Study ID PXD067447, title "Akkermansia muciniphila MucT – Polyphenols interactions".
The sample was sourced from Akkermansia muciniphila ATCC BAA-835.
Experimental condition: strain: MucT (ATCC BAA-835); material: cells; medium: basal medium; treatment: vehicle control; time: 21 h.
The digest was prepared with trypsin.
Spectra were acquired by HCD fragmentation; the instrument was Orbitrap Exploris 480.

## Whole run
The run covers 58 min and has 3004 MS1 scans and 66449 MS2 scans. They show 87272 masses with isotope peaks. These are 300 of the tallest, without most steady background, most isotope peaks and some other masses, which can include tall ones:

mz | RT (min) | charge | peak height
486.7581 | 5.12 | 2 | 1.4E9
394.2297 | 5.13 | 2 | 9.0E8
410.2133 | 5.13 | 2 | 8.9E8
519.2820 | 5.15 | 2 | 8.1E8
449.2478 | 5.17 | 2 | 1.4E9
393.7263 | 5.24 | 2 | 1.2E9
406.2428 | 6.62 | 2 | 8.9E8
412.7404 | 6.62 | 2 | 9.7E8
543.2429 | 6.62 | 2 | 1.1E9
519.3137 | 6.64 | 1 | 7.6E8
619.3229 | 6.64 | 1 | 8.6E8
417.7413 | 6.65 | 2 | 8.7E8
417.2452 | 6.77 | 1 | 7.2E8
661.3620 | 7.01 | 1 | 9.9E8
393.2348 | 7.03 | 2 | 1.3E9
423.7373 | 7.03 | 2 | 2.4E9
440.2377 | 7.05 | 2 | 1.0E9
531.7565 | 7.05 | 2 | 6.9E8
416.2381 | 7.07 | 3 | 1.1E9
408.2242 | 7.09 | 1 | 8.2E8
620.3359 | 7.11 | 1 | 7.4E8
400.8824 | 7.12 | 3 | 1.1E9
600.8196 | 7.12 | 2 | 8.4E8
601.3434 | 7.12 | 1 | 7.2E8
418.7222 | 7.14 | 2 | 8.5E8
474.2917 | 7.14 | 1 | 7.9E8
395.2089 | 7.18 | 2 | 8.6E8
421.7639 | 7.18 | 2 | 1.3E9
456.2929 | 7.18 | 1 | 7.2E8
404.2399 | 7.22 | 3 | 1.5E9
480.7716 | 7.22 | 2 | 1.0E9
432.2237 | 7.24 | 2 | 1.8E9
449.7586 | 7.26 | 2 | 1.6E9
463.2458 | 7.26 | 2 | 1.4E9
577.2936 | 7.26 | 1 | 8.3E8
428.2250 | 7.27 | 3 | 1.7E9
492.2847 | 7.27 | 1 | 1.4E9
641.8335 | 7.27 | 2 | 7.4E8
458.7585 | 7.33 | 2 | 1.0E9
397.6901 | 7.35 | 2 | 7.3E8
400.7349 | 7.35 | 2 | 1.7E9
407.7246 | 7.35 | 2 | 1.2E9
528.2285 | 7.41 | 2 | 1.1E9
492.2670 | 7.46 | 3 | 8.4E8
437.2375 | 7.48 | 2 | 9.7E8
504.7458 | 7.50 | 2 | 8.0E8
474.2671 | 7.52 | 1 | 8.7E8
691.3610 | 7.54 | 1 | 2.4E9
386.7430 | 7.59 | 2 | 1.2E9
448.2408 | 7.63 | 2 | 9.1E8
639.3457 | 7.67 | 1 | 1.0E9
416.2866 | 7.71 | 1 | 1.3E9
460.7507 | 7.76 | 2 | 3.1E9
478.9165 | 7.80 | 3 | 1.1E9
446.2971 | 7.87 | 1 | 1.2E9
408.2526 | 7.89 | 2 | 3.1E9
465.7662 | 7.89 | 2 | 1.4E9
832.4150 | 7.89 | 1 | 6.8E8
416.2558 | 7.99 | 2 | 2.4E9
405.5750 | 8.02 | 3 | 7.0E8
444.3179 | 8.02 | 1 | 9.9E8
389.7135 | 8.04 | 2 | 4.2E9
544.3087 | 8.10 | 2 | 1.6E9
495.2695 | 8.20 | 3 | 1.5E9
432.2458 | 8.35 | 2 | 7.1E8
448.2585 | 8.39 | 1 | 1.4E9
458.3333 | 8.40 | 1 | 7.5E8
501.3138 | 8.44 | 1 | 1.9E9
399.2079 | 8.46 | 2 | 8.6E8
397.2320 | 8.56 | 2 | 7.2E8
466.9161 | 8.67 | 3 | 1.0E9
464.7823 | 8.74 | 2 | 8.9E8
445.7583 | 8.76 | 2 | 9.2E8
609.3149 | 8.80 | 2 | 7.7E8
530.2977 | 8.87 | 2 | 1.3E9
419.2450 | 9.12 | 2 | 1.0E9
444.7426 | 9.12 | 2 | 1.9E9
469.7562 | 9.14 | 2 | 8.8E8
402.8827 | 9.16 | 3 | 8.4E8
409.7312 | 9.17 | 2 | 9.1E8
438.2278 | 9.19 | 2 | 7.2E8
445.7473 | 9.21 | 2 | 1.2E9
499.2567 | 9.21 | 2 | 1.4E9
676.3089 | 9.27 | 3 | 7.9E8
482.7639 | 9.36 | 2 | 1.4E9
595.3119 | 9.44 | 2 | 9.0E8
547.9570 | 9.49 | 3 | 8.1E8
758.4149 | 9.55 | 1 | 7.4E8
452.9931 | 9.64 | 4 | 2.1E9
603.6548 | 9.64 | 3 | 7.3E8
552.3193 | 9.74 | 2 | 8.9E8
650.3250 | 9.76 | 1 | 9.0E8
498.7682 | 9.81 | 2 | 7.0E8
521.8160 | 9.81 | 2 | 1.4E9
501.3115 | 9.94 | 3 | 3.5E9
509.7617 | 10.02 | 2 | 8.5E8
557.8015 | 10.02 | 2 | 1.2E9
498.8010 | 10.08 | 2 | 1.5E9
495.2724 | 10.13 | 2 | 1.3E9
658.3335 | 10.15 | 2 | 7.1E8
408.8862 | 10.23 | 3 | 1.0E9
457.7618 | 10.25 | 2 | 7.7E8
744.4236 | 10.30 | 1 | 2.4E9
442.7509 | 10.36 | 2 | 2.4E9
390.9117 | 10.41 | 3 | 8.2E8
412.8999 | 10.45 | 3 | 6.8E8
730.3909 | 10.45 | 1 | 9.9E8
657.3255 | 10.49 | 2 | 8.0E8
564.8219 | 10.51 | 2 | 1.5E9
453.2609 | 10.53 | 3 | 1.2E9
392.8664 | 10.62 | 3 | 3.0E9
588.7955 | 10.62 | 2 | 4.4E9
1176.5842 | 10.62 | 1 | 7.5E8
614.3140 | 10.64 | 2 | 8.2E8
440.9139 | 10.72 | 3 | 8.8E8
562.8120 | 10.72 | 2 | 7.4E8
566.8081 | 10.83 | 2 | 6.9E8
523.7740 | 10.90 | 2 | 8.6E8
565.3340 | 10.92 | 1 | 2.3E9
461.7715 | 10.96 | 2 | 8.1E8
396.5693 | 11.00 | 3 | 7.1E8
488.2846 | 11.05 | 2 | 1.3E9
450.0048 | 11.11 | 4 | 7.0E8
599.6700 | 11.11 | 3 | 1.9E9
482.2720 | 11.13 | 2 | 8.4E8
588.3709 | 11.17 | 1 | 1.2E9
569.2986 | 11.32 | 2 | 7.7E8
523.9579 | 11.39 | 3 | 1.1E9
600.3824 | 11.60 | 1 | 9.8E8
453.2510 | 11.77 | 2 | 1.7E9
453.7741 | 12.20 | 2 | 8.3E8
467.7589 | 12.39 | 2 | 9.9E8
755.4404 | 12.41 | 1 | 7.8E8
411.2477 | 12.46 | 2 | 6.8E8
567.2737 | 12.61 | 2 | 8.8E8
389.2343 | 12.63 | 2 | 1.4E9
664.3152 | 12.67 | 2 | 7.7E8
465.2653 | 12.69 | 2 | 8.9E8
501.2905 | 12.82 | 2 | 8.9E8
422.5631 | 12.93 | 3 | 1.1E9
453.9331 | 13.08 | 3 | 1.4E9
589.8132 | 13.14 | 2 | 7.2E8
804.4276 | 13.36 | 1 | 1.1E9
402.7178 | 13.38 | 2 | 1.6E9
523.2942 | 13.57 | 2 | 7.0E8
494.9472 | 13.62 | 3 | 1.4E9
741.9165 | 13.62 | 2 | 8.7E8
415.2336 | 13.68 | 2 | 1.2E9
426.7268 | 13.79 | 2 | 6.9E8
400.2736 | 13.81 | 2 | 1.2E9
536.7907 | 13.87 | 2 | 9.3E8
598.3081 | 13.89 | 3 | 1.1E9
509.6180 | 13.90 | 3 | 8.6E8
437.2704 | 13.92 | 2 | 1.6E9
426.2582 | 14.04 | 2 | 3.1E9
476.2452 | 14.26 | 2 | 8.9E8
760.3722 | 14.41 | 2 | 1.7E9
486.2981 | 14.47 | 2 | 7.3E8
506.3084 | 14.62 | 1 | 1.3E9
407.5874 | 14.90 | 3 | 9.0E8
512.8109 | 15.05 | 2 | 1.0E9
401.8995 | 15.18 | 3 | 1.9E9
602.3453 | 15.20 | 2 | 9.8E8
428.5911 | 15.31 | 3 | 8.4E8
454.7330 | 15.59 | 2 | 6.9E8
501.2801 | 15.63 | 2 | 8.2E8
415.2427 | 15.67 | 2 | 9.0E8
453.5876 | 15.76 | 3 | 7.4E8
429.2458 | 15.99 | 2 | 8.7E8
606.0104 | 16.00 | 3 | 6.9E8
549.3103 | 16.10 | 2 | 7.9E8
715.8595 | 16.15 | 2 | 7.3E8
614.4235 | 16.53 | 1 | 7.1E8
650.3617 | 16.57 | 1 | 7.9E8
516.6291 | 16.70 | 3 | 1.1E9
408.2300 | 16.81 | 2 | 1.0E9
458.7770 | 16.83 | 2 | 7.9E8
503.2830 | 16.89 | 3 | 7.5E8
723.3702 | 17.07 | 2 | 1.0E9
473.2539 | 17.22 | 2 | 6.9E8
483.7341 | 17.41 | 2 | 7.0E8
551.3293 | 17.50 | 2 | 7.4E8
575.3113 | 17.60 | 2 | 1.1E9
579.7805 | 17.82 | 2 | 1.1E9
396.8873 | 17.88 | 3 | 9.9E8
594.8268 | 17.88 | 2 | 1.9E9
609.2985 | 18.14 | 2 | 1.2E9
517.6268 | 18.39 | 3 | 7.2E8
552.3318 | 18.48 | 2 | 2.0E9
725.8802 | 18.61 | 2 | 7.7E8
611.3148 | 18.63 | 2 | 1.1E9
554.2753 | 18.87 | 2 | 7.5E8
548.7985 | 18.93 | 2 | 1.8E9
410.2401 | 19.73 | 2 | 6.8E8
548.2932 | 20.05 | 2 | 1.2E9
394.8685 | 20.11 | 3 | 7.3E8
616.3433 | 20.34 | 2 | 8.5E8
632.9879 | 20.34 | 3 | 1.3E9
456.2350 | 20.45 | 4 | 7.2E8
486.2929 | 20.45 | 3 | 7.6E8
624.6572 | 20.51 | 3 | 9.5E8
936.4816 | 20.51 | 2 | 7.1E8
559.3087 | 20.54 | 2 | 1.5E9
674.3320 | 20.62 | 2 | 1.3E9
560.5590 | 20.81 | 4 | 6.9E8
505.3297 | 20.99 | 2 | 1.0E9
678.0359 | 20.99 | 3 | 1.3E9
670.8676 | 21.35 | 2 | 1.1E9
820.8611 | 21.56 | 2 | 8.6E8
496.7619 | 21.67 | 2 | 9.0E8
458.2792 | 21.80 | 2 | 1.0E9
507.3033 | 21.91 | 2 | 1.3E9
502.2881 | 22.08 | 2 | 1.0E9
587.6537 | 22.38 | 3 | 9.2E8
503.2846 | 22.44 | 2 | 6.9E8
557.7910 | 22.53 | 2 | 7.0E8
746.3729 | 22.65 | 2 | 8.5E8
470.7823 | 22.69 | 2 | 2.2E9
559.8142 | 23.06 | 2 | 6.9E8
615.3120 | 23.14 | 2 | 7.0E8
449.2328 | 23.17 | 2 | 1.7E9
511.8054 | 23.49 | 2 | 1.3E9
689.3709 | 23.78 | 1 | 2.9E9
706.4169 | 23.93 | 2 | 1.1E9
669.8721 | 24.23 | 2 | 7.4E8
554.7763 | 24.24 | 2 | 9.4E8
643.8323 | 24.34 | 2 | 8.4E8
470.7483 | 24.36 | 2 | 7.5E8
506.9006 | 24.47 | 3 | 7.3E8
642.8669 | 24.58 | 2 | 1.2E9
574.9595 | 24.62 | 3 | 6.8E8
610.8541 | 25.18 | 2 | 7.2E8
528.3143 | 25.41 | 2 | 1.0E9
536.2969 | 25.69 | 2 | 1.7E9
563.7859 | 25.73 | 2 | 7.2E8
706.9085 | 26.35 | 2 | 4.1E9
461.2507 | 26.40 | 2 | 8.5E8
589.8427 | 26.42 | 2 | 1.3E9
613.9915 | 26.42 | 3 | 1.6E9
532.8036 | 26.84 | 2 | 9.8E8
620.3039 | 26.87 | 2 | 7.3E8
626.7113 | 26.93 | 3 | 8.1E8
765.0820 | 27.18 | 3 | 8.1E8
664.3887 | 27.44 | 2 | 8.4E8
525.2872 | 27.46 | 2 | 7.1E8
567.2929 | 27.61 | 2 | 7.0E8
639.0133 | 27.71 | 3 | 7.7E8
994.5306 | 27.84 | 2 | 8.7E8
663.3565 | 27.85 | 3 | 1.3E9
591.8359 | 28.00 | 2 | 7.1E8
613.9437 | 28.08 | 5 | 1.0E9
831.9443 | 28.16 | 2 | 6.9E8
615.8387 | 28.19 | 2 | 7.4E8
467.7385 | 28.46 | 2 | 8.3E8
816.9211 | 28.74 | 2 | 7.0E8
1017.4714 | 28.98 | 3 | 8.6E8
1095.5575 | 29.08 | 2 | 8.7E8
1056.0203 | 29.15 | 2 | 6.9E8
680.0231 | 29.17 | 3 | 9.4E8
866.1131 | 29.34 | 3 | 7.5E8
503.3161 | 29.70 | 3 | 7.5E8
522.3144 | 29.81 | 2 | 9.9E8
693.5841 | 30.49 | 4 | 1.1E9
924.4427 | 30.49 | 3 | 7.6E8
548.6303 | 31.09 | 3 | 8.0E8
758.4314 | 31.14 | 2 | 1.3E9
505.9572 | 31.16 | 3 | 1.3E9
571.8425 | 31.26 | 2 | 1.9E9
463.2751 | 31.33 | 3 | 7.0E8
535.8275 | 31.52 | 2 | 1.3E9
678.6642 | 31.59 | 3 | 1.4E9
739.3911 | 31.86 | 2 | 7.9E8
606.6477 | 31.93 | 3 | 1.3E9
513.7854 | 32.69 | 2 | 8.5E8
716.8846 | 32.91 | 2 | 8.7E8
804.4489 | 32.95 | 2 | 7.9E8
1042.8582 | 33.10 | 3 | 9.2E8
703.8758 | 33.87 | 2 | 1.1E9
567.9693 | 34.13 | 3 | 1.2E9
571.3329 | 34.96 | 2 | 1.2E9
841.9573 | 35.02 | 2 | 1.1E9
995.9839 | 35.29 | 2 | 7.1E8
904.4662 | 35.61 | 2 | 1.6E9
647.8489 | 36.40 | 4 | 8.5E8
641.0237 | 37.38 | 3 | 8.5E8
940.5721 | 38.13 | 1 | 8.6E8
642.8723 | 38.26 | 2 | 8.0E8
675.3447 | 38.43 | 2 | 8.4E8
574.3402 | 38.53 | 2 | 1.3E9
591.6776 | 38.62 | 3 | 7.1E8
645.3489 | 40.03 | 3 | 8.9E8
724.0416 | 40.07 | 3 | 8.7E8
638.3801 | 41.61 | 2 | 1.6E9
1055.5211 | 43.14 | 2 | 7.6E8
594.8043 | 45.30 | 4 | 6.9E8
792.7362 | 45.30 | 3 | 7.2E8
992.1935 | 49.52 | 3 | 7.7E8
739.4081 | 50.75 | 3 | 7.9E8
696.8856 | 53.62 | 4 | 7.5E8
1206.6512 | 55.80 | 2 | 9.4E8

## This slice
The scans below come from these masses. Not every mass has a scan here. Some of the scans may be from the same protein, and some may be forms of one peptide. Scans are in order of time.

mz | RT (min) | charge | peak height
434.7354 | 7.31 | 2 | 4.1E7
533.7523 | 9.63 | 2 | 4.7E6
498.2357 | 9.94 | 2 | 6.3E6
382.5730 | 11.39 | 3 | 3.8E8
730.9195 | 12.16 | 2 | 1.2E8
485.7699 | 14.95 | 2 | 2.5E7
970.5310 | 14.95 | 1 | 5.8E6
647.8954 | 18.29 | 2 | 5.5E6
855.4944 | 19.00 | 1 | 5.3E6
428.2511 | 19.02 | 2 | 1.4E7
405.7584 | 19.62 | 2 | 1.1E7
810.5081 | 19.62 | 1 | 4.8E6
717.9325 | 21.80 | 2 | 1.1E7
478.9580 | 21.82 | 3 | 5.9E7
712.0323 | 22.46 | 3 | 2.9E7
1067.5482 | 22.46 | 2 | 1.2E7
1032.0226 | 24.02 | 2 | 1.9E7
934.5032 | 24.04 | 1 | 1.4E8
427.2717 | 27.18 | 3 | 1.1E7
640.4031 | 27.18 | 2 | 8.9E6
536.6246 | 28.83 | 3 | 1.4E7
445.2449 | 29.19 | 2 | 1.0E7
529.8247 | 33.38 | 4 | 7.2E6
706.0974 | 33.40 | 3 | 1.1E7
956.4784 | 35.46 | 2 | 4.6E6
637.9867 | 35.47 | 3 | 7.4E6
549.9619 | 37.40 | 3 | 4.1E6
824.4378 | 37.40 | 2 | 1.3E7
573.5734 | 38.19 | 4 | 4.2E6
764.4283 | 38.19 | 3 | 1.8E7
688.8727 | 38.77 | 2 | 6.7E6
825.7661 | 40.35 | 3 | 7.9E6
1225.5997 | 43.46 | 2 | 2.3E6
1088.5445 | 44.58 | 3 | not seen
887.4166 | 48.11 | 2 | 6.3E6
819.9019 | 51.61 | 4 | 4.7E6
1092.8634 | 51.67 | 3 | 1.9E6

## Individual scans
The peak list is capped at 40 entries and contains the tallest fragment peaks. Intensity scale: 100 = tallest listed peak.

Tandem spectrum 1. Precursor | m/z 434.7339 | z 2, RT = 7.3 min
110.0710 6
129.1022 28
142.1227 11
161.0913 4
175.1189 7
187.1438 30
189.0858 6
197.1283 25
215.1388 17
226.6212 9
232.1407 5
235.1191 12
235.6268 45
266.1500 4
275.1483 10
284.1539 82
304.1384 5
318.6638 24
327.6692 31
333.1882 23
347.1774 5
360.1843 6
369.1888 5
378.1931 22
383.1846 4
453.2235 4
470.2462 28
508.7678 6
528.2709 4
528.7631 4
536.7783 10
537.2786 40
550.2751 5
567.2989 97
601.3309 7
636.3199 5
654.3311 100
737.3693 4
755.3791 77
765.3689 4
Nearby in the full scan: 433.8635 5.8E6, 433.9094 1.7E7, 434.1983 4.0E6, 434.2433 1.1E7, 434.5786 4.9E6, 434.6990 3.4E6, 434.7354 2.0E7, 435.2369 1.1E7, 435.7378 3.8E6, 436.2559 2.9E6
Interpreted peaks: 175.1189 is y(1), 232.1407 is y(2), 333.1882 is y(3), 470.2462 is y(4), 235.6268 is y(4)++, 567.2989 is y(5), 284.1539 is y(5)++, 654.3311 is y(6), 327.6692 is y(6)++, 755.3791 is y(7), 378.1931 is y(7)++, 215.1388 is b(2), 453.2235 is y(4)-NH3, 226.6212 is y(4)-H2O++, 550.2751 is y(5)-NH3, 275.1483 is y(5)-H2O++, 636.3199 is y(6)-H2O, 318.6638 is y(6)-H2O++, 737.3693 is y(7)-H2O, 369.1888 is y(7)-H2O++, 197.1283 is b(2)-H2O, 187.1438 is a(2), 161.0913 is internal TS-CO, 189.0858 is internal TS, 235.1191 is internal PH, 110.0710 is imm H
Plausible peptides:
* ITSPHTGR	0.99

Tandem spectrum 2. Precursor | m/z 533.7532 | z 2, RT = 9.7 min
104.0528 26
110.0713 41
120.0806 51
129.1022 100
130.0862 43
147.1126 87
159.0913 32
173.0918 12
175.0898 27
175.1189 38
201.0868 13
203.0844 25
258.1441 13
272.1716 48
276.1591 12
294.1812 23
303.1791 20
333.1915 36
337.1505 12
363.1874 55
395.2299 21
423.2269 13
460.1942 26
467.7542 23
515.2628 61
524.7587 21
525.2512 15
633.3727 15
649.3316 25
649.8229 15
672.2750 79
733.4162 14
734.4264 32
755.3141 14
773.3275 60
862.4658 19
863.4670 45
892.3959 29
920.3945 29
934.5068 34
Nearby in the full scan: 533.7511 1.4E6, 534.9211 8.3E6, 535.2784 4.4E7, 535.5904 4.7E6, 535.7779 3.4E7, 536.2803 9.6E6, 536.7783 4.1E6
Interpreted peaks: 147.1126 is y(1), 294.1812 is y(2), 395.2299 is y(3), 460.1942 is b(3), 672.2750 is b(5), 773.3275 is b(6), 920.3945 is b(7), 129.1022 is y(1)-H2O, 130.0862 is y(1)-NH3, 892.3959 is y(7)-H2O, 755.3141 is b(6)-H2O, 120.0806 is imm F
Plausible peptides:
* RC(pam)EPDTFK	0.70

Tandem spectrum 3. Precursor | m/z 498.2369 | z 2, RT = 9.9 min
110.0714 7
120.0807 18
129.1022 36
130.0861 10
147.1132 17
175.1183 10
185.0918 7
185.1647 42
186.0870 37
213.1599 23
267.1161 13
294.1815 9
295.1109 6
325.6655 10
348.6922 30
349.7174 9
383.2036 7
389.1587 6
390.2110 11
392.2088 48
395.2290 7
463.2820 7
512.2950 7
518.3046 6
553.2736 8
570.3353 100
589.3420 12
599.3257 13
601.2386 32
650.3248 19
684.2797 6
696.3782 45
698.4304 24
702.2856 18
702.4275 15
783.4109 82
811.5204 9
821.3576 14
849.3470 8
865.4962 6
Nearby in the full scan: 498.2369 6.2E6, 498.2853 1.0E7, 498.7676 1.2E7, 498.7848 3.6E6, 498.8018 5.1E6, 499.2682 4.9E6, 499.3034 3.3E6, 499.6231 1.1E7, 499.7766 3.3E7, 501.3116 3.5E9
Interpreted peaks: 147.1132 is y(1), 294.1815 is y(2), 395.2290 is y(3), 389.1587 is b(3), 601.2386 is b(5), 702.2856 is b(6), 849.3470 is b(7), 129.1022 is y(1)-H2O, 130.0861 is y(1)-NH3, 821.3576 is y(7)-H2O, 684.2797 is b(6)-H2O, 120.0807 is imm F
Plausible peptides:
* RCEPDTFK	0.99
Likely co-fragmented peptide: VISPSHSIR (2+, m/z 498.29): 175.1183 is y(1), 213.1599 is b(2), 512.2950 is y(4), 599.3257 is y(5), 696.3782 is y(6), 783.4109 is y(7)

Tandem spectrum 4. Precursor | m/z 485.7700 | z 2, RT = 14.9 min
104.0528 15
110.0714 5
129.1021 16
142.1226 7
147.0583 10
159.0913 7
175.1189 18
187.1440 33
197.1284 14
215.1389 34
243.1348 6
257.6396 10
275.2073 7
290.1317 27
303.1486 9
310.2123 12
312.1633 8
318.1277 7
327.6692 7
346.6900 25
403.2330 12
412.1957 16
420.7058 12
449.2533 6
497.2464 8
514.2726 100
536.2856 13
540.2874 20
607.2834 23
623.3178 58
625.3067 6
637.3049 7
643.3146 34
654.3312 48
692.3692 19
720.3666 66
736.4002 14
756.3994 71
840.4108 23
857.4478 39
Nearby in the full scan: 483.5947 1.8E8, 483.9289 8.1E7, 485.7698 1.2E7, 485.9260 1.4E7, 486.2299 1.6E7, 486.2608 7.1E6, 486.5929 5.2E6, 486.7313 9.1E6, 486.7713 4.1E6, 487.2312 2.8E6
Interpreted peaks: 175.1189 is y(1), 514.2726 is y(4), 257.6396 is y(4)++, 643.3146 is y(5), 756.3994 is y(6), 857.4478 is y(7), 215.1389 is b(2), 497.2464 is y(4)-NH3, 625.3067 is y(5)-H2O, 197.1284 is b(2)-H2O, 310.2123 is b(3)-H2O, 187.1440 is a(2), 243.1348 is internal LE
Plausible peptides:
* ITLEPQNR	0.99
Likely co-fragmented peptide: MWNHLDR (2+, m/z 486.23): 318.1277 is b(2), 403.2330 is y(3), 540.2874 is y(4), 654.3312 is y(5), 840.4108 is y(6)

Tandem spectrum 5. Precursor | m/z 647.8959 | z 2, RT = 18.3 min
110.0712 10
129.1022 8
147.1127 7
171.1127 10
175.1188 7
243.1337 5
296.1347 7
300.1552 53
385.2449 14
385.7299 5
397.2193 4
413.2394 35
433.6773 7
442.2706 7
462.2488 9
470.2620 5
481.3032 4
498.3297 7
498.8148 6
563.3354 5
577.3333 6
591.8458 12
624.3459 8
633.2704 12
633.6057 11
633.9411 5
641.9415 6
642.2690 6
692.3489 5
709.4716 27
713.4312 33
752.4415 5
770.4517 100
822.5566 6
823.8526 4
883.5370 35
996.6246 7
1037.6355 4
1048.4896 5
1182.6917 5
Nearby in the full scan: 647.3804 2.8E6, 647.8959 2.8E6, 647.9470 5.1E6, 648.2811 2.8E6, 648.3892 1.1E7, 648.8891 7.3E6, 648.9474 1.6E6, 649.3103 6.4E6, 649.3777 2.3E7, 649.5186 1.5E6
Interpreted peaks: 147.1127 is y(1), 709.4716 is y(6), 822.5566 is y(7), 1037.6355 is y(9), 129.1022 is y(1)-H2O
Plausible peptides:
* GSISQIPPRVIK	0.90

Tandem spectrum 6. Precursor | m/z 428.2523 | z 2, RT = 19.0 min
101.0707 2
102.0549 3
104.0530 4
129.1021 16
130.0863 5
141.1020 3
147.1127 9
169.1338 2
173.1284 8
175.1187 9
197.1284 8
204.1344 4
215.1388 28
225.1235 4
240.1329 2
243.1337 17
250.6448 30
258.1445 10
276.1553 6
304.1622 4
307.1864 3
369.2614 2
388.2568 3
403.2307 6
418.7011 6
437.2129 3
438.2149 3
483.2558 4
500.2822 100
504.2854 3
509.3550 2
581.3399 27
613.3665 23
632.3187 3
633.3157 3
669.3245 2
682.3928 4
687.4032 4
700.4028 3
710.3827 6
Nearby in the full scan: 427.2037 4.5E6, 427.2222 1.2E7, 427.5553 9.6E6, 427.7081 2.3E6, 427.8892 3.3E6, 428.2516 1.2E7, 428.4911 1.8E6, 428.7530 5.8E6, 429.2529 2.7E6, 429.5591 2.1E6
Interpreted peaks: 175.1187 is y(1), 304.1622 is y(2), 403.2307 is y(3), 500.2822 is y(4), 250.6448 is y(4)++, 613.3665 is y(5), 307.1864 is y(5)++, 243.1337 is b(2), 483.2558 is y(4)-NH3, 225.1235 is b(2)-H2O, 102.0549 is a(1), 215.1388 is a(2), 169.1338 is internal PV-CO, 197.1284 is internal PV
Plausible peptides:
* EIIPVER	0.99

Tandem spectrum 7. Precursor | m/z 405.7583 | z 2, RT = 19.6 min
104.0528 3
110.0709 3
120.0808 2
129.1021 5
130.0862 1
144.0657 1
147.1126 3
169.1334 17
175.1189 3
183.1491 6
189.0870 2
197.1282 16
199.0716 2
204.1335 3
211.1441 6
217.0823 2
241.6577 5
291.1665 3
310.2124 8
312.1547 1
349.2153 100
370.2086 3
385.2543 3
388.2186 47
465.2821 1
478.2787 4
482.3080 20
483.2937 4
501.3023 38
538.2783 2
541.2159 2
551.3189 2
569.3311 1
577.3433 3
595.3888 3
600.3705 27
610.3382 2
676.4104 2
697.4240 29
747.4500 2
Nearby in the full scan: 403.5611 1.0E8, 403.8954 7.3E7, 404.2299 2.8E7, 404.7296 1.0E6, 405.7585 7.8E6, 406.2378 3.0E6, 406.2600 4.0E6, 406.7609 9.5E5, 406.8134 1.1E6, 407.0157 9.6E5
Interpreted peaks: 147.1126 is y(1), 204.1335 is y(2), 291.1665 is y(3), 388.2186 is y(4), 501.3023 is y(5), 600.3705 is y(6), 697.4240 is y(7), 349.2153 is y(7)++, 211.1441 is b(2), 310.2124 is b(3), 129.1021 is y(1)-H2O, 130.0862 is y(1)-NH3, 370.2086 is y(4)-H2O, 483.2937 is y(5)-H2O, 183.1491 is a(2), 169.1334 is internal PV-CO, 197.1282 is internal PV, 551.3189 is internal PVLPSG
Plausible peptides:
* IPVLPSGK	0.99
Likely co-fragmented peptide: MSNHAVVGVFR (3+, m/z 406.21): 175.1189 is y(1), 478.2787 is y(4), 541.2159 is b(5), 577.3433 is y(5), 676.4104 is y(6), 747.4500 is y(7)

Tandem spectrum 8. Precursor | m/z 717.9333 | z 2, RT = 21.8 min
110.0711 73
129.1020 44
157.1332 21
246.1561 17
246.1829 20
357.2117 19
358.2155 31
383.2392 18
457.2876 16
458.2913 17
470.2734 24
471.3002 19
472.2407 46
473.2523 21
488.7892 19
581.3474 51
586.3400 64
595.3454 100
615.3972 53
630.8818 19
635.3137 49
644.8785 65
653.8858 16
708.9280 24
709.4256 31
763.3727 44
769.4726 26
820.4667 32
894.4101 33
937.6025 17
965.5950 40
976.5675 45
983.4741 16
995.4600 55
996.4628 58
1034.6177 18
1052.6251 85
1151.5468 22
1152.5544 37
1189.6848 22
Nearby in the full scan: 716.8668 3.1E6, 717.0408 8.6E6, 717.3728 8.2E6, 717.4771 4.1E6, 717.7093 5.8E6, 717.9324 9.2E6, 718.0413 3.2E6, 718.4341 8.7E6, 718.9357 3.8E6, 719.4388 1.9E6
Interpreted peaks: 246.1829 is y(2), 383.2392 is y(3), 470.2734 is y(4), 820.4667 is y(8), 615.3972 is b(5), 769.4726 is b(7), 965.5950 is b(9), 1052.6251 is b(10), 1189.6848 is b(11), 595.3454 is b(11)++, 644.8785 is b(12)++, 129.1020 is y(1)-H2O, 581.3474 is y(11)-H2O++, 630.8818 is y(12)-H2O++, 1034.6177 is b(10)-H2O, 586.3400 is b(11)-H2O++, 937.6025 is a(9), 708.9280 is prec-H2O++, 709.4256 is prec-NH3++, 358.2155 is internal FLP, 110.0711 is imm H
Plausible peptides:
* RVVFLPGPVSHVK	0.99
Likely co-fragmented peptide: NKKELAGSGIGVTMQYPEAR (3+, m/z 717.04): 246.1561 is y(2), 635.3137 is y(5), 763.3727 is y(6), 894.4101 is y(7), 995.4600 is y(8), 1151.5468 is y(10)

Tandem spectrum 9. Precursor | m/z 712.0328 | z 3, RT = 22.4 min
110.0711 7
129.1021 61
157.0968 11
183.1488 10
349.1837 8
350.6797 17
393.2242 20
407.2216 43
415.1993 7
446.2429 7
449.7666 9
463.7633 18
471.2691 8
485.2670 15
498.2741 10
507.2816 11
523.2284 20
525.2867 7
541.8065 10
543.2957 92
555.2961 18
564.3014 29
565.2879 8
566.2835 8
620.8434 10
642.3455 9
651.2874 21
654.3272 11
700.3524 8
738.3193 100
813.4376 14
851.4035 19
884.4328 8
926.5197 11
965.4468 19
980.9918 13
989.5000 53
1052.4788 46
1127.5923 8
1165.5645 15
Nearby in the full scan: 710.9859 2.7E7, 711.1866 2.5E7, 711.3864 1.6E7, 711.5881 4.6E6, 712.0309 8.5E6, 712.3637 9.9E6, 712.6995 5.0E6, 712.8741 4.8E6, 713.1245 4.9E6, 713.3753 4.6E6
Interpreted peaks: 349.1837 is y(3), 523.2284 is y(4), 651.2874 is y(5), 738.3193 is y(6), 851.4035 is y(7), 965.4468 is y(8), 1052.4788 is y(9), 1165.5645 is y(10), 884.4328 is y(15)++, 989.5000 is y(17)++, 157.0968 is b(2), 485.2670 is b(9)++, 541.8065 is b(10)++, 642.3455 is b(12)++, 980.9918 is y(17)-NH3++, 129.1021 is a(2), 700.3524 is internal PLTHHN, 110.0711 is imm H
Plausible peptides:
* GVPLTHHNLLSNISQC(pam)SSR	0.90

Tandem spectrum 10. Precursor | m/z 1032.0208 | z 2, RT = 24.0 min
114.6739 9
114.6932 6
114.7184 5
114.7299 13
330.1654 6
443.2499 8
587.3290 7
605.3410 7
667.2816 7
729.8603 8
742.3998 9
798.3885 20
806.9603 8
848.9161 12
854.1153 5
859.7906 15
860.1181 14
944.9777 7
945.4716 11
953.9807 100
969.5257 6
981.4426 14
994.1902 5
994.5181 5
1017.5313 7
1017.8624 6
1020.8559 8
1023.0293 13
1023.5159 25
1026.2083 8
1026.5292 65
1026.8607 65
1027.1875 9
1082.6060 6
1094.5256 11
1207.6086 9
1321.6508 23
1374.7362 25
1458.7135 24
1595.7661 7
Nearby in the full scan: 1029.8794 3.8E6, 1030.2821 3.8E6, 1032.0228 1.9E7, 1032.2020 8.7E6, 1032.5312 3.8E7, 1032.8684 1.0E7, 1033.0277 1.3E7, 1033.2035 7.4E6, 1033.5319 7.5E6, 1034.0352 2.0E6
Against scan 9, the neutral mass is about 71.05 Da lighter. Shifted by that mass, divided by the ion's charge: scan 9's y(6) to 667.2816, y(9) to 981.4426, y(10) to 1094.5256, y(15)++ to 848.9161, y(17)++ to 953.9807.
Interpreted peaks: 667.2816 is y(6), 981.4426 is y(9), 1094.5256 is y(10), 1207.6086 is y(11), 1321.6508 is y(12), 1458.7135 is y(13), 729.8603 is y(13)++, 1595.7661 is y(14), 798.3885 is y(14)++, 848.9161 is y(15)++, 953.9807 is y(17)++, 605.3410 is b(6), 742.3998 is b(7), 969.5257 is b(9), 1082.6060 is b(10), 944.9777 is b(18)++, 945.4716 is y(17)-NH3++, 994.5181 is y(18)-H2O++, 587.3290 is b(6)-H2O, 1023.0293 is prec-H2O++, 1023.5159 is prec-NH3++
Plausible peptides:
* GVPLTHHNLLSNISQCSSR	0.90

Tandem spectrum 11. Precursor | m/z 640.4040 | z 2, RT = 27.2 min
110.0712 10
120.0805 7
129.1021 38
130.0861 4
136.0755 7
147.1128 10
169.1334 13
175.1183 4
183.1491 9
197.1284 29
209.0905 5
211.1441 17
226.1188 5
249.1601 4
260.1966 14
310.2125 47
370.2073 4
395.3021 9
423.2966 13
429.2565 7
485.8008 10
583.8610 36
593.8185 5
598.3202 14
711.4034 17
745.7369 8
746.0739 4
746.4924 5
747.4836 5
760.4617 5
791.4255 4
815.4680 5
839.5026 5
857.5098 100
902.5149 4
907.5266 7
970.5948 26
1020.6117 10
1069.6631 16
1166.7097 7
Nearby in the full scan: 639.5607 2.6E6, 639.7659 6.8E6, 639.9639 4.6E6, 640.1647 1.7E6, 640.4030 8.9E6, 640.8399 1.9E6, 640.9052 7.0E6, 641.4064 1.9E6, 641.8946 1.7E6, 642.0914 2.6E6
Against scan 7, this peptide measures about 469.29 Da heavier. Shared peaks include scan 7's b(2), b(3) and y(1). Moved by the same mass: that scan's y(3) to 760.4617 (y(7) here), y(4) to 857.5098 (y(8) here), y(5) to 970.5948 (y(9) here), y(6) to 1069.6631 (y(10) here), y(7) to 1166.7097 (y(11) here).
Interpreted peaks: 147.1128 is y(1), 260.1966 is y(2), 760.4617 is y(7), 857.5098 is y(8), 429.2565 is y(8)++, 970.5948 is y(9), 485.8008 is y(9)++, 1069.6631 is y(10), 1166.7097 is y(11), 583.8610 is y(11)++, 211.1441 is b(2), 310.2125 is b(3), 423.2966 is b(4), 1020.6117 is b(10), 129.1021 is y(1)-H2O, 130.0861 is y(1)-NH3, 839.5026 is y(8)-H2O, 183.1491 is a(2), 395.3021 is a(4), 169.1334 is internal PV-CO, 197.1284 is internal PV, 370.2073 is internal PSGK, 598.3202 is internal PSGKLD
Plausible peptides:
* IPVLPSGKLDIK	0.99

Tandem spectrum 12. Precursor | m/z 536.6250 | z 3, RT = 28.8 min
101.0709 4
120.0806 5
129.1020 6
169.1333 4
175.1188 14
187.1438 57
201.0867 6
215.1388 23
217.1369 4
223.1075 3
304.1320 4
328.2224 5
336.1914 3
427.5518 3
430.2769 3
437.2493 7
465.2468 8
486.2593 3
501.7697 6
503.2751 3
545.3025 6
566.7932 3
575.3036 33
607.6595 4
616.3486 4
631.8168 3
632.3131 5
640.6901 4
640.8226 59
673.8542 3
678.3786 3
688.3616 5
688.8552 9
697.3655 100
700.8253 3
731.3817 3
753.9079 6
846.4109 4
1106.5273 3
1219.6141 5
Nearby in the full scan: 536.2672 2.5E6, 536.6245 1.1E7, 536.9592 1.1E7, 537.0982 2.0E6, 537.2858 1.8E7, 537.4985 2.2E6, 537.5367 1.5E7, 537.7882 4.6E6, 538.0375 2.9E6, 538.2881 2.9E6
Interpreted peaks: 175.1188 is y(1), 616.3486 is y(5), 437.2493 is y(7)++, 501.7697 is y(8)++, 575.3036 is y(9)++, 640.8226 is y(10)++, 427.5518 is y(10)+++, 697.3655 is y(11)++, 465.2468 is y(11)+++, 753.9079 is y(12)++, 215.1388 is b(2), 328.2224 is b(3), 566.7932 is y(9)-NH3++, 631.8168 is y(10)-H2O++, 632.3131 is y(10)-NH3++, 688.3616 is y(11)-H2O++, 688.8552 is y(11)-NH3++, 187.1438 is a(2), 120.0806 is imm F
Plausible peptides:
* TLLMFEKELGRDR	0.99

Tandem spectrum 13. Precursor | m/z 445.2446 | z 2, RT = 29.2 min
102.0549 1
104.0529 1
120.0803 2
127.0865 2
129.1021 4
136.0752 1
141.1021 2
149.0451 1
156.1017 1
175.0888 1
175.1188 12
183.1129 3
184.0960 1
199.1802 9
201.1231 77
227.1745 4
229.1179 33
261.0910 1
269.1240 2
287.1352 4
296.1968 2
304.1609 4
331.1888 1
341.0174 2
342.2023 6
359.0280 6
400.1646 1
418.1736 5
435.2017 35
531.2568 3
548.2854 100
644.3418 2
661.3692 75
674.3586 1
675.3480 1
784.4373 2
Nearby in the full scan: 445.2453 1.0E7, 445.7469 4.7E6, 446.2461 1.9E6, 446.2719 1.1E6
Interpreted peaks: 175.1188 is y(1), 304.1609 is y(2), 435.2017 is y(3), 548.2854 is y(4), 661.3692 is y(5), 331.1888 is y(5)++, 229.1179 is b(2), 342.2023 is b(3), 287.1352 is y(2)-NH3, 418.1736 is y(3)-NH3, 531.2568 is y(4)-NH3, 644.3418 is y(5)-NH3, 201.1231 is a(2), 199.1802 is internal LI-CO, 227.1745 is internal LI, 261.0910 is internal ME, 102.0549 is imm E, 104.0529 is imm M
Plausible peptides:
* DLILMER	0.99

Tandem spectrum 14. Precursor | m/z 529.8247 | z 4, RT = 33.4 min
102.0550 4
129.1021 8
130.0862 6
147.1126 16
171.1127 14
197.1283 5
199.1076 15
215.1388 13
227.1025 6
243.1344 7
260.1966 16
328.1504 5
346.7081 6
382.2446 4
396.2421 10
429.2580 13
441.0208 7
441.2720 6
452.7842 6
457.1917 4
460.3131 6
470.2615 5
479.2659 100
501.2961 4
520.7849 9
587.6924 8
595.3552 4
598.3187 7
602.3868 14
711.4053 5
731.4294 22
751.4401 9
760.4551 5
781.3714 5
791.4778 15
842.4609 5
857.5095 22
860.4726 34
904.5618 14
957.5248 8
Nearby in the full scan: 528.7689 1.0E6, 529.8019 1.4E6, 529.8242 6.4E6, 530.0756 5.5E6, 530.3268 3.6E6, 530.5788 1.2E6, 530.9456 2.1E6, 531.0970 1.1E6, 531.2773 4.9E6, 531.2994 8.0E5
Against scan 11, this peptide measures about 836.48 Da heavier. Recurring here: scan 11's y(1), y(2), y(7), y(8) and y(8)++.
Interpreted peaks: 147.1126 is y(1), 260.1966 is y(2), 760.4551 is y(7), 857.5095 is y(8), 429.2580 is y(8)++, 587.6924 is y(16)+++, 441.0208 is y(16)++++, 243.1344 is b(2), 129.1021 is y(1)-H2O, 130.0862 is y(1)-NH3, 102.0550 is a(1), 215.1388 is a(2), 595.3552 is internal PVERI, 598.3187 is internal PSGKLD, 441.2720 is y(16)++++ 13C
Plausible peptides:
* EIIPVERIPVLPSGKLDIK	0.90

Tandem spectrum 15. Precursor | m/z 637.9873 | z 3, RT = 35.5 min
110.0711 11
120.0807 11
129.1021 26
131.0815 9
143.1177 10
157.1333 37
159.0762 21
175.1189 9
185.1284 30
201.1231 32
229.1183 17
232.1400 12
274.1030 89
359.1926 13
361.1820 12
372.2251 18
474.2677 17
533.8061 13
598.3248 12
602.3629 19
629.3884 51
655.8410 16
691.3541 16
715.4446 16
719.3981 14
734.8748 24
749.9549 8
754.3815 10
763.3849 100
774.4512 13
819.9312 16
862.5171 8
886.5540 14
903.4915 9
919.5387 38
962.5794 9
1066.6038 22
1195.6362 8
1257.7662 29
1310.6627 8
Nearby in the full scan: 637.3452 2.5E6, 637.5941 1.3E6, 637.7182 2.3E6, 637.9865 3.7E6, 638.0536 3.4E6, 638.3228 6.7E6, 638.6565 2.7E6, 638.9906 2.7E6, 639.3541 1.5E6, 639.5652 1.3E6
Interpreted peaks: 175.1189 is y(1), 232.1400 is y(2), 361.1820 is y(3), 474.2677 is y(4), 602.3629 is y(5), 715.4446 is y(6), 862.5171 is y(7), 919.5387 is y(8), 1066.6038 is y(9), 533.8061 is y(9)++, 1195.6362 is y(10), 598.3248 is y(10)++, 1310.6627 is y(11), 655.8410 is y(11)++, 691.3541 is y(12)++, 734.8748 is y(13)++, 763.3849 is y(14)++, 819.9312 is y(15)++, 159.0762 is b(2), 274.1030 is b(3), 754.3815 is y(14)-H2O++, 131.0815 is a(2), 201.1231 is internal DI-CO, 229.1183 is internal DI, 120.0807 is imm F
Plausible peptides:
* TGDIGSADEFGFLKIEGR	0.99

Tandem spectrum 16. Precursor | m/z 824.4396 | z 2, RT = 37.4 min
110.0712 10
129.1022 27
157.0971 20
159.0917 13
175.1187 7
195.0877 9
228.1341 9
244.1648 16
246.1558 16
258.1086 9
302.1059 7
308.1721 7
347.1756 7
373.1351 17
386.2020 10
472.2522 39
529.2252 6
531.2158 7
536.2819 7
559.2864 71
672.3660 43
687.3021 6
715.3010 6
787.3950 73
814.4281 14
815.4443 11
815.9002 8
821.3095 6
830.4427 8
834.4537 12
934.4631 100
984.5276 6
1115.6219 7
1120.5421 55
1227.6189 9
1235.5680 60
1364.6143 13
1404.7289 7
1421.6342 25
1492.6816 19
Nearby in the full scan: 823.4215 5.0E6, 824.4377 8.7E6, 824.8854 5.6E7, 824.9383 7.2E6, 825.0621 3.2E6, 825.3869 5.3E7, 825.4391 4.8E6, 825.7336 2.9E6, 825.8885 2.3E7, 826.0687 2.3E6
Interpreted peaks: 244.1648 is y(2), 347.1756 is y(3), 814.4281 is y(7), 984.5276 is y(9), 1227.6189 is y(11), 195.0877 is b(2), 308.1721 is b(3), 536.2819 is b(5), 834.4537 is b(8), 1115.6219 is b(11), 129.1022 is y(1)-H2O, 110.0712 is imm H, 159.0917 is imm W
Plausible peptides:
* HGLIDQGLPALWCPK	0.99
Likely co-fragmented peptide: GVAGEDWFDISPEAR (2+, m/z 824.88): 157.0971 is b(2), 175.1187 is y(1), 228.1341 is b(3), 246.1558 is y(2), 472.2522 is y(4), 529.2252 is b(6), 559.2864 is y(5), 672.3660 is y(6), 715.3010 is b(7), 787.3950 is y(7), 934.4631 is y(8), 1120.5421 is y(9), 1235.5680 is y(10), 1364.6143 is y(11), 1421.6342 is y(12)

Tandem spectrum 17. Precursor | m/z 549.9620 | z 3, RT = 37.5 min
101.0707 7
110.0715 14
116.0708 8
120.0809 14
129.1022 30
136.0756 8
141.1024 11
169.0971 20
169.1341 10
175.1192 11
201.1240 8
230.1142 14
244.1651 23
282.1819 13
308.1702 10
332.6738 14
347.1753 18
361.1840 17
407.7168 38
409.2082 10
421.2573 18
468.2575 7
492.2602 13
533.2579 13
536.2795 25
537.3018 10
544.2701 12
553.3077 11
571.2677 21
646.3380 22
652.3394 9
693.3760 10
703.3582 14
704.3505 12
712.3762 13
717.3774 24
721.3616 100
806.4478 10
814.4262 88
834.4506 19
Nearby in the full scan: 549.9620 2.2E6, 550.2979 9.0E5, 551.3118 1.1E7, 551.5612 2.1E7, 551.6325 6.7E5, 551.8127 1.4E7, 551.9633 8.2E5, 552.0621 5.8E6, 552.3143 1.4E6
The same neutral mass as scan 16, in a different charge state and at about the same time. Shared peaks include that scan's b(3), b(5), b(8), y(2), y(3) and y(7).
Interpreted peaks: 244.1651 is y(2), 347.1753 is y(3), 533.2579 is y(4), 646.3380 is y(5), 717.3774 is y(6), 814.4262 is y(7), 407.7168 is y(7)++, 308.1702 is b(3), 421.2573 is b(4), 536.2795 is b(5), 332.6738 is b(6)++, 721.3616 is b(7), 361.1840 is b(7)++, 834.4506 is b(8), 129.1022 is y(1)-H2O, 703.3582 is b(7)-H2O, 409.2082 is b(8)-NH3++, 806.4478 is a(8), 141.1024 is internal PA-CO, 169.0971 is internal PA, 282.1819 is internal LPA, 468.2575 is internal PALW, 571.2677 is internal PALWC, 101.0707 is imm Q, 110.0715 is imm H
Plausible peptides:
* HGLIDQGLPALWCPK	0.99

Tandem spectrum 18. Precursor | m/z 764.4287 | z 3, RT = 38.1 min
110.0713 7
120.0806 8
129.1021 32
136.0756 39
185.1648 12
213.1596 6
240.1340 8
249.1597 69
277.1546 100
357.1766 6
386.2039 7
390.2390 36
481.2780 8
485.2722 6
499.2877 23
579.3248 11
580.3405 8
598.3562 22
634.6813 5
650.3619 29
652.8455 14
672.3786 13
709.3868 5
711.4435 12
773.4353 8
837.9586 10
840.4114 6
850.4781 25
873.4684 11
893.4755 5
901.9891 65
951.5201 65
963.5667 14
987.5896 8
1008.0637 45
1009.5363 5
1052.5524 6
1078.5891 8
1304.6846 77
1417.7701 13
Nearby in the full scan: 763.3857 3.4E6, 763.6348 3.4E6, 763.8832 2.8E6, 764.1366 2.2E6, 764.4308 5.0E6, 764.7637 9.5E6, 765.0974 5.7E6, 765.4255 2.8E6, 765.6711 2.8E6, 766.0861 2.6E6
Interpreted peaks: 579.3248 is y(4), 650.3619 is y(5), 850.4781 is y(7), 963.5667 is y(8), 1078.5891 is y(9), 1304.6846 is y(11), 652.8455 is y(11)++, 1417.7701 is y(12), 709.3868 is y(12)++, 773.4353 is y(13)++, 837.9586 is y(14)++, 873.4684 is y(15)++, 901.9891 is y(16)++, 951.5201 is y(17)++, 634.6813 is y(17)+++, 1008.0637 is y(18)++, 672.3786 is y(18)+++, 277.1546 is b(2), 390.2390 is b(3), 987.5896 is b(9), 129.1021 is y(1)-H2O, 893.4755 is y(16)-NH3++, 249.1597 is a(2), 185.1648 is internal IV-CO, 213.1596 is internal IV, 357.1766 is internal VGAE, 386.2039 is internal GAEK, 120.0806 is imm F, 136.0756 is imm Y
Plausible peptides:
* YLIVGAEKLPEDLSIAFREK	0.99

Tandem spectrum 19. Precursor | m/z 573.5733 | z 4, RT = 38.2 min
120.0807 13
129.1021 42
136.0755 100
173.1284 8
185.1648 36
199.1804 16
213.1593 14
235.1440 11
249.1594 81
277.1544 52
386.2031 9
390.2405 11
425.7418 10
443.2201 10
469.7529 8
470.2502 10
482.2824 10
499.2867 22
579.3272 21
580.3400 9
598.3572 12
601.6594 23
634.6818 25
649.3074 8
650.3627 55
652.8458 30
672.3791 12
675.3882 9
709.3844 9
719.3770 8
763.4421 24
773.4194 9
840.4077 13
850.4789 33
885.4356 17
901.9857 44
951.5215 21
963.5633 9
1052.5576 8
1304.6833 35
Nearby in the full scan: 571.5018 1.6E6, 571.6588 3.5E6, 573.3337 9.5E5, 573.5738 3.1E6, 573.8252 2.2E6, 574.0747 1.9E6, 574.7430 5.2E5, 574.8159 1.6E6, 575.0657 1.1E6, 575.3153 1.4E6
The same neutral mass as scan 18, at another charge and at about the same time. The peaks in common include that scan's y(8), y(11), y(11)++, y(12)++, y(16)++, y(17)++, y(17)+++ and y(18)+++.
Interpreted peaks: 579.3272 is y(4), 650.3627 is y(5), 763.4421 is y(6), 850.4789 is y(7), 425.7418 is y(7)++, 963.5633 is y(8), 482.2824 is y(8)++, 1304.6833 is y(11), 652.8458 is y(11)++, 709.3844 is y(12)++, 901.9857 is y(16)++, 601.6594 is y(16)+++, 951.5215 is y(17)++, 634.6818 is y(17)+++, 672.3791 is y(18)+++, 277.1544 is b(2), 390.2405 is b(3), 129.1021 is y(1)-H2O, 249.1594 is a(2), 185.1648 is internal IV-CO, 213.1593 is internal IV, 386.2031 is internal GAEK, 120.0807 is imm F, 136.0755 is imm Y
Plausible peptides:
* YLIVGAEKLPEDLSIAFREK	0.99

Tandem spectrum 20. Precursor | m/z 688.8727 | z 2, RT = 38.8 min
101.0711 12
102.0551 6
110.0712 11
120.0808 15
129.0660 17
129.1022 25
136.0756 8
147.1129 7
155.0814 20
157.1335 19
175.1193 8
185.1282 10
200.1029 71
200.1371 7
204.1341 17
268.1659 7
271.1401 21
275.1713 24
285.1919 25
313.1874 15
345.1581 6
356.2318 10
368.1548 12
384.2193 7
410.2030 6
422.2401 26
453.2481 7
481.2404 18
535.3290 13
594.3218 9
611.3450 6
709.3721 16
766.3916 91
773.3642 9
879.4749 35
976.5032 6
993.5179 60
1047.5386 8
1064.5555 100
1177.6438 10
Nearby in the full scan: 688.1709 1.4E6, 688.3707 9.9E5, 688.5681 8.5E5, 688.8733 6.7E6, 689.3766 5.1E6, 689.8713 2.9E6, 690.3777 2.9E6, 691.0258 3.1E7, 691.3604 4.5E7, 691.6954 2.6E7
Interpreted peaks: 147.1129 is y(1), 204.1341 is y(2), 275.1713 is y(3), 422.2401 is y(4), 535.3290 is y(5), 709.3721 is y(6), 766.3916 is y(7), 879.4749 is y(8), 993.5179 is y(9), 1064.5555 is y(10), 1177.6438 is y(11), 129.0660 is b(2), 200.1029 is b(3), 313.1874 is b(4), 611.3450 is b(7), 129.1022 is y(1)-H2O, 1047.5386 is y(10)-NH3, 481.2404 is b(6)-NH3, 594.3218 is b(7)-NH3, 101.0711 is a(2), 285.1919 is a(4), 157.1335 is internal AI-CO, 185.1282 is internal AI, 345.1581 is internal LGC(pam), 120.0808 is imm F
Plausible peptides:
* GAAIANLGC(pam)LFAGK	0.90

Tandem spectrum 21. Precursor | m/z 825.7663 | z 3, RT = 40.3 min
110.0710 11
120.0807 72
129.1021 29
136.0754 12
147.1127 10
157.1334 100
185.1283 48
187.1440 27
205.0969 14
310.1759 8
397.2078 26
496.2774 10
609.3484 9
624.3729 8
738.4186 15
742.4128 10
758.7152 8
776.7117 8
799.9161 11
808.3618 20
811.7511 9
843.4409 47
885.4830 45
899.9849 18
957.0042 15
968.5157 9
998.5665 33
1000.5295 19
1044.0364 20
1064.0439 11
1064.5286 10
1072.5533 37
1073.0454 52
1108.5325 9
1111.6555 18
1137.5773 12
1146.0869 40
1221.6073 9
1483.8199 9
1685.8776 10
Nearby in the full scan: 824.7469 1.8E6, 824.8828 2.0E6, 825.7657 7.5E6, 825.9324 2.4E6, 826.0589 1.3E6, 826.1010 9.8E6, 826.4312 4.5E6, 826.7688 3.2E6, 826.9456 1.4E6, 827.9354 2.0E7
Interpreted peaks: 147.1127 is y(1), 310.1759 is y(2), 397.2078 is y(3), 496.2774 is y(4), 624.3729 is y(5), 738.4186 is y(6), 885.4830 is y(7), 998.5665 is y(8), 1111.6555 is y(9), 1483.8199 is y(13), 742.4128 is y(13)++, 799.9161 is y(14)++, 1685.8776 is y(15), 843.4409 is y(15)++, 899.9849 is y(16)++, 957.0042 is y(17)++, 1000.5295 is y(18)++, 1044.0364 is y(19)++, 1072.5533 is y(20)++, 1146.0869 is y(21)++, 185.1283 is b(2), 129.1021 is y(1)-H2O, 1064.0439 is y(20)-NH3++, 1137.5773 is y(21)-NH3++, 157.1334 is a(2), 205.0969 is internal FG, 120.0807 is imm F, 136.0754 is imm Y
Plausible peptides:
* AIFGSSNLSDSGDLLIFNKVSYK	0.99

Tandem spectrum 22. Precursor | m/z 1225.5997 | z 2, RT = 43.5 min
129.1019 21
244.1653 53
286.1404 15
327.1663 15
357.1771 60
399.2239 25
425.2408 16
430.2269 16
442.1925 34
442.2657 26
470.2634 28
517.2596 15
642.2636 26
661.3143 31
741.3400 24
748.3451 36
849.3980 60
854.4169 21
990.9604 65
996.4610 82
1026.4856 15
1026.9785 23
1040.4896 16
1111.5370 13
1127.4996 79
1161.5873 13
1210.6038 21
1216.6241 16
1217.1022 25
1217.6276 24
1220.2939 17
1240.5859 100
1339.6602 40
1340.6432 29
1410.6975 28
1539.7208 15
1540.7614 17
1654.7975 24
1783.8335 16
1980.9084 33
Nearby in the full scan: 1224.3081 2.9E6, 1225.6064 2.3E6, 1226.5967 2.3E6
Interpreted peaks: 244.1653 is y(2), 430.2269 is y(4), 517.2596 is y(5), 661.3143 is y(7), 748.3451 is y(8), 849.3980 is y(9), 996.4610 is y(10), 1127.4996 is y(11), 1240.5859 is y(12), 1339.6602 is y(13), 1410.6975 is y(14), 1539.7208 is y(15), 1980.9084 is y(20), 990.9604 is y(20)++, 1026.4856 is y(21)++, 399.2239 is b(4), 470.2634 is b(5), 1040.4896 is b(11), 1111.5370 is b(12), 1210.6038 is b(13), 129.1019 is y(1)-H2O, 442.2657 is a(5), 1217.1022 is prec-NH3++, 286.1404 is internal GLD, 327.1663 is internal APTG, 357.1771 is internal GLDA, 442.1925 is internal PTGAD, 1026.9785 is y(21)++ 13C
Plausible peptides:
* LGLDAPTGADEAVLMFTSGSSGEPK	0.90

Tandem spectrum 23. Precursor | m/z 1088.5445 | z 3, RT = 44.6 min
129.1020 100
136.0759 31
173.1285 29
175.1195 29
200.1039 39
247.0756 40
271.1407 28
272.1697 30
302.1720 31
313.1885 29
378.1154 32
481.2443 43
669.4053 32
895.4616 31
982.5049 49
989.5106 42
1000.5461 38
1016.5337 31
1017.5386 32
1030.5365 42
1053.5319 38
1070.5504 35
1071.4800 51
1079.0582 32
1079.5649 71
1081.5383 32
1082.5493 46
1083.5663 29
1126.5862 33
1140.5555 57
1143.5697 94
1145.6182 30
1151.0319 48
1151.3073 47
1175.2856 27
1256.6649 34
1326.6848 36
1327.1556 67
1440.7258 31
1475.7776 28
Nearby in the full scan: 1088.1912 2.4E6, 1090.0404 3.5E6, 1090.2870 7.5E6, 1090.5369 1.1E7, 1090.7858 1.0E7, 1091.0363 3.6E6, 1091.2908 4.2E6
Interpreted peaks: 895.4616 is y(9), 982.5049 is y(10), 1053.5319 is y(11), 1140.5555 is y(12), 1081.5383 is y(21)++, 1327.1556 is y(26)++, 1440.7258 is y(28)++, 200.1039 is b(3), 313.1885 is b(4), 129.1020 is y(1)-H2O, 481.2443 is b(6)-NH3, 1082.5493 is prec-H2O+++, 136.0759 is imm Y
Plausible peptides:
* GAAIANLGCLFAGKTPVN(deam)FNYSASEGAFASSVK	0.50
* GAAIANLGCLFAGKTPVNFN(deam)YSASEGAFASSVK	0.35
The fragments leave the site open.

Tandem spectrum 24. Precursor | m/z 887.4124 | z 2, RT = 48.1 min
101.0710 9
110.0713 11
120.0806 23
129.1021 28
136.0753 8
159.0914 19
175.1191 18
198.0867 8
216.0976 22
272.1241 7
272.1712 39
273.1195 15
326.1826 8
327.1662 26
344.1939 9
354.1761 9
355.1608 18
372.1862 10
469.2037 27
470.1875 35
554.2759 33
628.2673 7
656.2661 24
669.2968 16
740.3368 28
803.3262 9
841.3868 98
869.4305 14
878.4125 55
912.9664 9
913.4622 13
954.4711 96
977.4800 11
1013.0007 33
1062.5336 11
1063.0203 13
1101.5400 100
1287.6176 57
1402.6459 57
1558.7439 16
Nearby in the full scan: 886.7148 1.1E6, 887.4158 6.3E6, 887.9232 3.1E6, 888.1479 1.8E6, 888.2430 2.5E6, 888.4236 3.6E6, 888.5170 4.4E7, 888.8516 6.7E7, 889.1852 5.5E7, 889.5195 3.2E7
Interpreted peaks: 175.1191 is y(1), 554.2759 is y(4), 669.2968 is y(5), 740.3368 is y(6), 841.3868 is y(7), 954.4711 is y(8), 1101.5400 is y(9), 1287.6176 is y(10), 1402.6459 is y(11), 1558.7439 is y(13), 216.0976 is b(2), 273.1195 is b(3), 372.1862 is b(4), 198.0867 is b(2)-H2O, 354.1761 is b(4)-H2O, 355.1608 is b(4)-NH3, 469.2037 is b(5)-H2O, 470.1875 is b(5)-NH3, 656.2661 is b(6)-NH3, 101.0710 is a(1), 344.1939 is a(4), 878.4125 is prec-H2O++, 272.1241 is internal GVD, 120.0806 is imm F, 159.0914 is imm W
Plausible peptides:
* QSGVDWFITADTFMR	0.90

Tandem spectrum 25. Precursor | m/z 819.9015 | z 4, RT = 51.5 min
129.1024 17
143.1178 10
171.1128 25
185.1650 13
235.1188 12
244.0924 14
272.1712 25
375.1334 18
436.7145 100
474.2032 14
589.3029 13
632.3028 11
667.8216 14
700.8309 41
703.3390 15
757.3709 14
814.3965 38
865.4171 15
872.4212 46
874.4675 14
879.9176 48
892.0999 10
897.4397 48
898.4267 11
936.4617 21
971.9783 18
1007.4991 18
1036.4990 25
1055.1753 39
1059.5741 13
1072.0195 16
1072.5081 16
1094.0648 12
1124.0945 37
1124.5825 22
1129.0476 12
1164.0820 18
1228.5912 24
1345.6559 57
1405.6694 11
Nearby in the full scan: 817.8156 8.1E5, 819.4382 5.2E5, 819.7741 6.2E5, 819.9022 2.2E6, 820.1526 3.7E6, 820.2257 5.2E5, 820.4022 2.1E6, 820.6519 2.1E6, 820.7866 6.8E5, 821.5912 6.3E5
Interpreted peaks: 589.3029 is y(4), 872.4212 is y(7), 436.7145 is y(7)++, 700.8309 is y(11)++, 757.3709 is y(12)++, 814.3965 is y(13)++, 879.9176 is y(14)++, 936.4617 is y(15)++, 971.9783 is y(16)++, 1007.4991 is y(17)++, 1072.0195 is y(18)++, 1164.0820 is y(20)++, 1228.5912 is y(21)++, 1345.6559 is y(23)++, 897.4397 is y(23)+++, 1055.1753 is y(28)+++, 171.1128 is b(2), 632.3028 is b(12)++, 667.8216 is b(13)++, 1405.6694 is b(14), 703.3390 is b(14)++, 143.1178 is a(2), 235.1188 is internal PH, 244.0924 is internal GGE, 375.1334 is internal GGEM
Plausible peptides:
* IGGEMVPHEALEAAIMNIWNLDPADEERR	0.99

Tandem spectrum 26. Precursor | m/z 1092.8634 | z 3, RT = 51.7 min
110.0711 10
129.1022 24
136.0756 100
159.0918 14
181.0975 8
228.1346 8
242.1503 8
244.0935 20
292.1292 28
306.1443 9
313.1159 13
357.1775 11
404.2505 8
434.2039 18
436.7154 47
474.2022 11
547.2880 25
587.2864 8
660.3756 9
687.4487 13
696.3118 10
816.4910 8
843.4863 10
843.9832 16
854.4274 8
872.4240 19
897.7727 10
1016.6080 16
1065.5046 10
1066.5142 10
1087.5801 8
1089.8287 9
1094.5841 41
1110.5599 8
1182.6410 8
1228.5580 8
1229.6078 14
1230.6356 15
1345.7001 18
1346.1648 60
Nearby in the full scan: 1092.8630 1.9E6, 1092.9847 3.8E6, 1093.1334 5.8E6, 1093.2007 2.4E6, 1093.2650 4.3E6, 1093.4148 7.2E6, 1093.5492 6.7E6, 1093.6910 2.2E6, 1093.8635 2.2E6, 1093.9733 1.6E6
Interpreted peaks: 872.4240 is y(7), 436.7154 is y(7)++, 228.1346 is b(3), 357.1775 is b(4), 587.2864 is b(6), 110.0711 is imm H, 159.0918 is imm W
Plausible peptides:
* IGGEMVPHEALEAAIMNIWNLDPADEERR	0.60

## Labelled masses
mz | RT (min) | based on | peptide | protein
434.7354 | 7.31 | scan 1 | ITSPHTGR | AMP-dependent synthetase and ligase (B2UMI2)
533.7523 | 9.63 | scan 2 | RC(pam)EPDTFK (uncertain) | AMP-dependent synthetase and ligase (B2UMI2), if the peptide is right
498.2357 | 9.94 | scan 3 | RCEPDTFK | AMP-dependent synthetase and ligase (B2UMI2)
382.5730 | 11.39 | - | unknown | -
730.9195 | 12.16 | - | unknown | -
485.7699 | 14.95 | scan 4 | ITLEPQNR | AMP-dependent synthetase and ligase (B2UMI2)
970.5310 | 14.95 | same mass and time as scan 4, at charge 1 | ITLEPQNR | AMP-dependent synthetase and ligase (B2UMI2)
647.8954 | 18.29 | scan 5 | GSISQIPPRVIK | AMP-dependent synthetase and ligase (B2UMI2)
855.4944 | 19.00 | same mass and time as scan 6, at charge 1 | EIIPVER | AMP-dependent synthetase and ligase (B2UMI2)
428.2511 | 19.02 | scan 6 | EIIPVER | AMP-dependent synthetase and ligase (B2UMI2)
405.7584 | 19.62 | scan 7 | IPVLPSGK | AMP-dependent synthetase and ligase (B2UMI2)
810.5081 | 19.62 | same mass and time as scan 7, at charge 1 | IPVLPSGK | AMP-dependent synthetase and ligase (B2UMI2)
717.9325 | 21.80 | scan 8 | RVVFLPGPVSHVK | AMP-dependent synthetase and ligase (B2UMI2)
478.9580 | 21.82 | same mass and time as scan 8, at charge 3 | RVVFLPGPVSHVK | AMP-dependent synthetase and ligase (B2UMI2)
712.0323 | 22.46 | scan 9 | GVPLTHHNLLSNISQC(pam)SSR | AMP-dependent synthetase and ligase (B2UMI2)
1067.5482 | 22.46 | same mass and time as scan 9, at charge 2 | GVPLTHHNLLSNISQC(pam)SSR | AMP-dependent synthetase and ligase (B2UMI2)
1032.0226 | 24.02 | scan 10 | GVPLTHHNLLSNISQCSSR | AMP-dependent synthetase and ligase (B2UMI2)
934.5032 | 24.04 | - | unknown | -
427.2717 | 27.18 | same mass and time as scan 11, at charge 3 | IPVLPSGKLDIK | AMP-dependent synthetase and ligase (B2UMI2)
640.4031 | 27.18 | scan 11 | IPVLPSGKLDIK | AMP-dependent synthetase and ligase (B2UMI2)
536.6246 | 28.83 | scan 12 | TLLMFEKELGRDR | AMP-dependent synthetase and ligase (B2UMI2)
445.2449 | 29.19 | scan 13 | DLILMER | AMP-dependent synthetase and ligase (B2UMI2)
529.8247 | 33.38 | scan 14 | EIIPVERIPVLPSGKLDIK | AMP-dependent synthetase and ligase (B2UMI2)
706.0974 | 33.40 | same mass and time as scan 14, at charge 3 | EIIPVERIPVLPSGKLDIK | AMP-dependent synthetase and ligase (B2UMI2)
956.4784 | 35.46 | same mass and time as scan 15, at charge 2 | TGDIGSADEFGFLKIEGR | AMP-dependent synthetase and ligase (B2UMI2)
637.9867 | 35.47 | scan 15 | TGDIGSADEFGFLKIEGR | AMP-dependent synthetase and ligase (B2UMI2)
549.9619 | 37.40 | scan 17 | HGLIDQGLPALWCPK | AMP-dependent synthetase and ligase (B2UMI2)
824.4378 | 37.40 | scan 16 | HGLIDQGLPALWCPK | AMP-dependent synthetase and ligase (B2UMI2)
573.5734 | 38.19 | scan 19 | YLIVGAEKLPEDLSIAFREK | AMP-dependent synthetase and ligase (B2UMI2)
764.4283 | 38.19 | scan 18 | YLIVGAEKLPEDLSIAFREK | AMP-dependent synthetase and ligase (B2UMI2)
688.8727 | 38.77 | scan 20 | GAAIANLGC(pam)LFAGK | AMP-dependent synthetase and ligase (B2UMI2)
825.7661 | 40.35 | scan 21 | AIFGSSNLSDSGDLLIFNKVSYK | AMP-dependent synthetase and ligase (B2UMI2)
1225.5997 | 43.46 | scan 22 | LGLDAPTGADEAVLMFTSGSSGEPK | AMP-dependent synthetase and ligase (B2UMI2)
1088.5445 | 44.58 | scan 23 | GAAIANLGCLFAGKTPVN(deam)FNYSASEGAFASSVK (site uncertain) | AMP-dependent synthetase and ligase (B2UMI2)
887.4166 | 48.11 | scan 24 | QSGVDWFITADTFMR | AMP-dependent synthetase and ligase (B2UMI2)
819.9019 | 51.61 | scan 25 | IGGEMVPHEALEAAIMNIWNLDPADEERR | AMP-dependent synthetase and ligase (B2UMI2)
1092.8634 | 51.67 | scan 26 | IGGEMVPHEALEAAIMNIWNLDPADEERR (uncertain) | AMP-dependent synthetase and ligase (B2UMI2), if the peptide is right

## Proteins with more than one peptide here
- Scans 1, 3, 4, 5, 6, 7, 8, 9, 10, 11, 12, 13, 14, 15, 16, 17, 18, 19, 20, 21, 22, 23, 24 and 25: 21 peptides of AMP-dependent synthetase and ligase (Amuc_1720, B2UMI2). These scans cover residues 2-37, 89-113, 246-293, 305-311, 339-390, 454-461, 465-484, 538-545, 584-601, 608-636 and 671-704 of its 720 residues. Scans 2 and 26 may belong here too.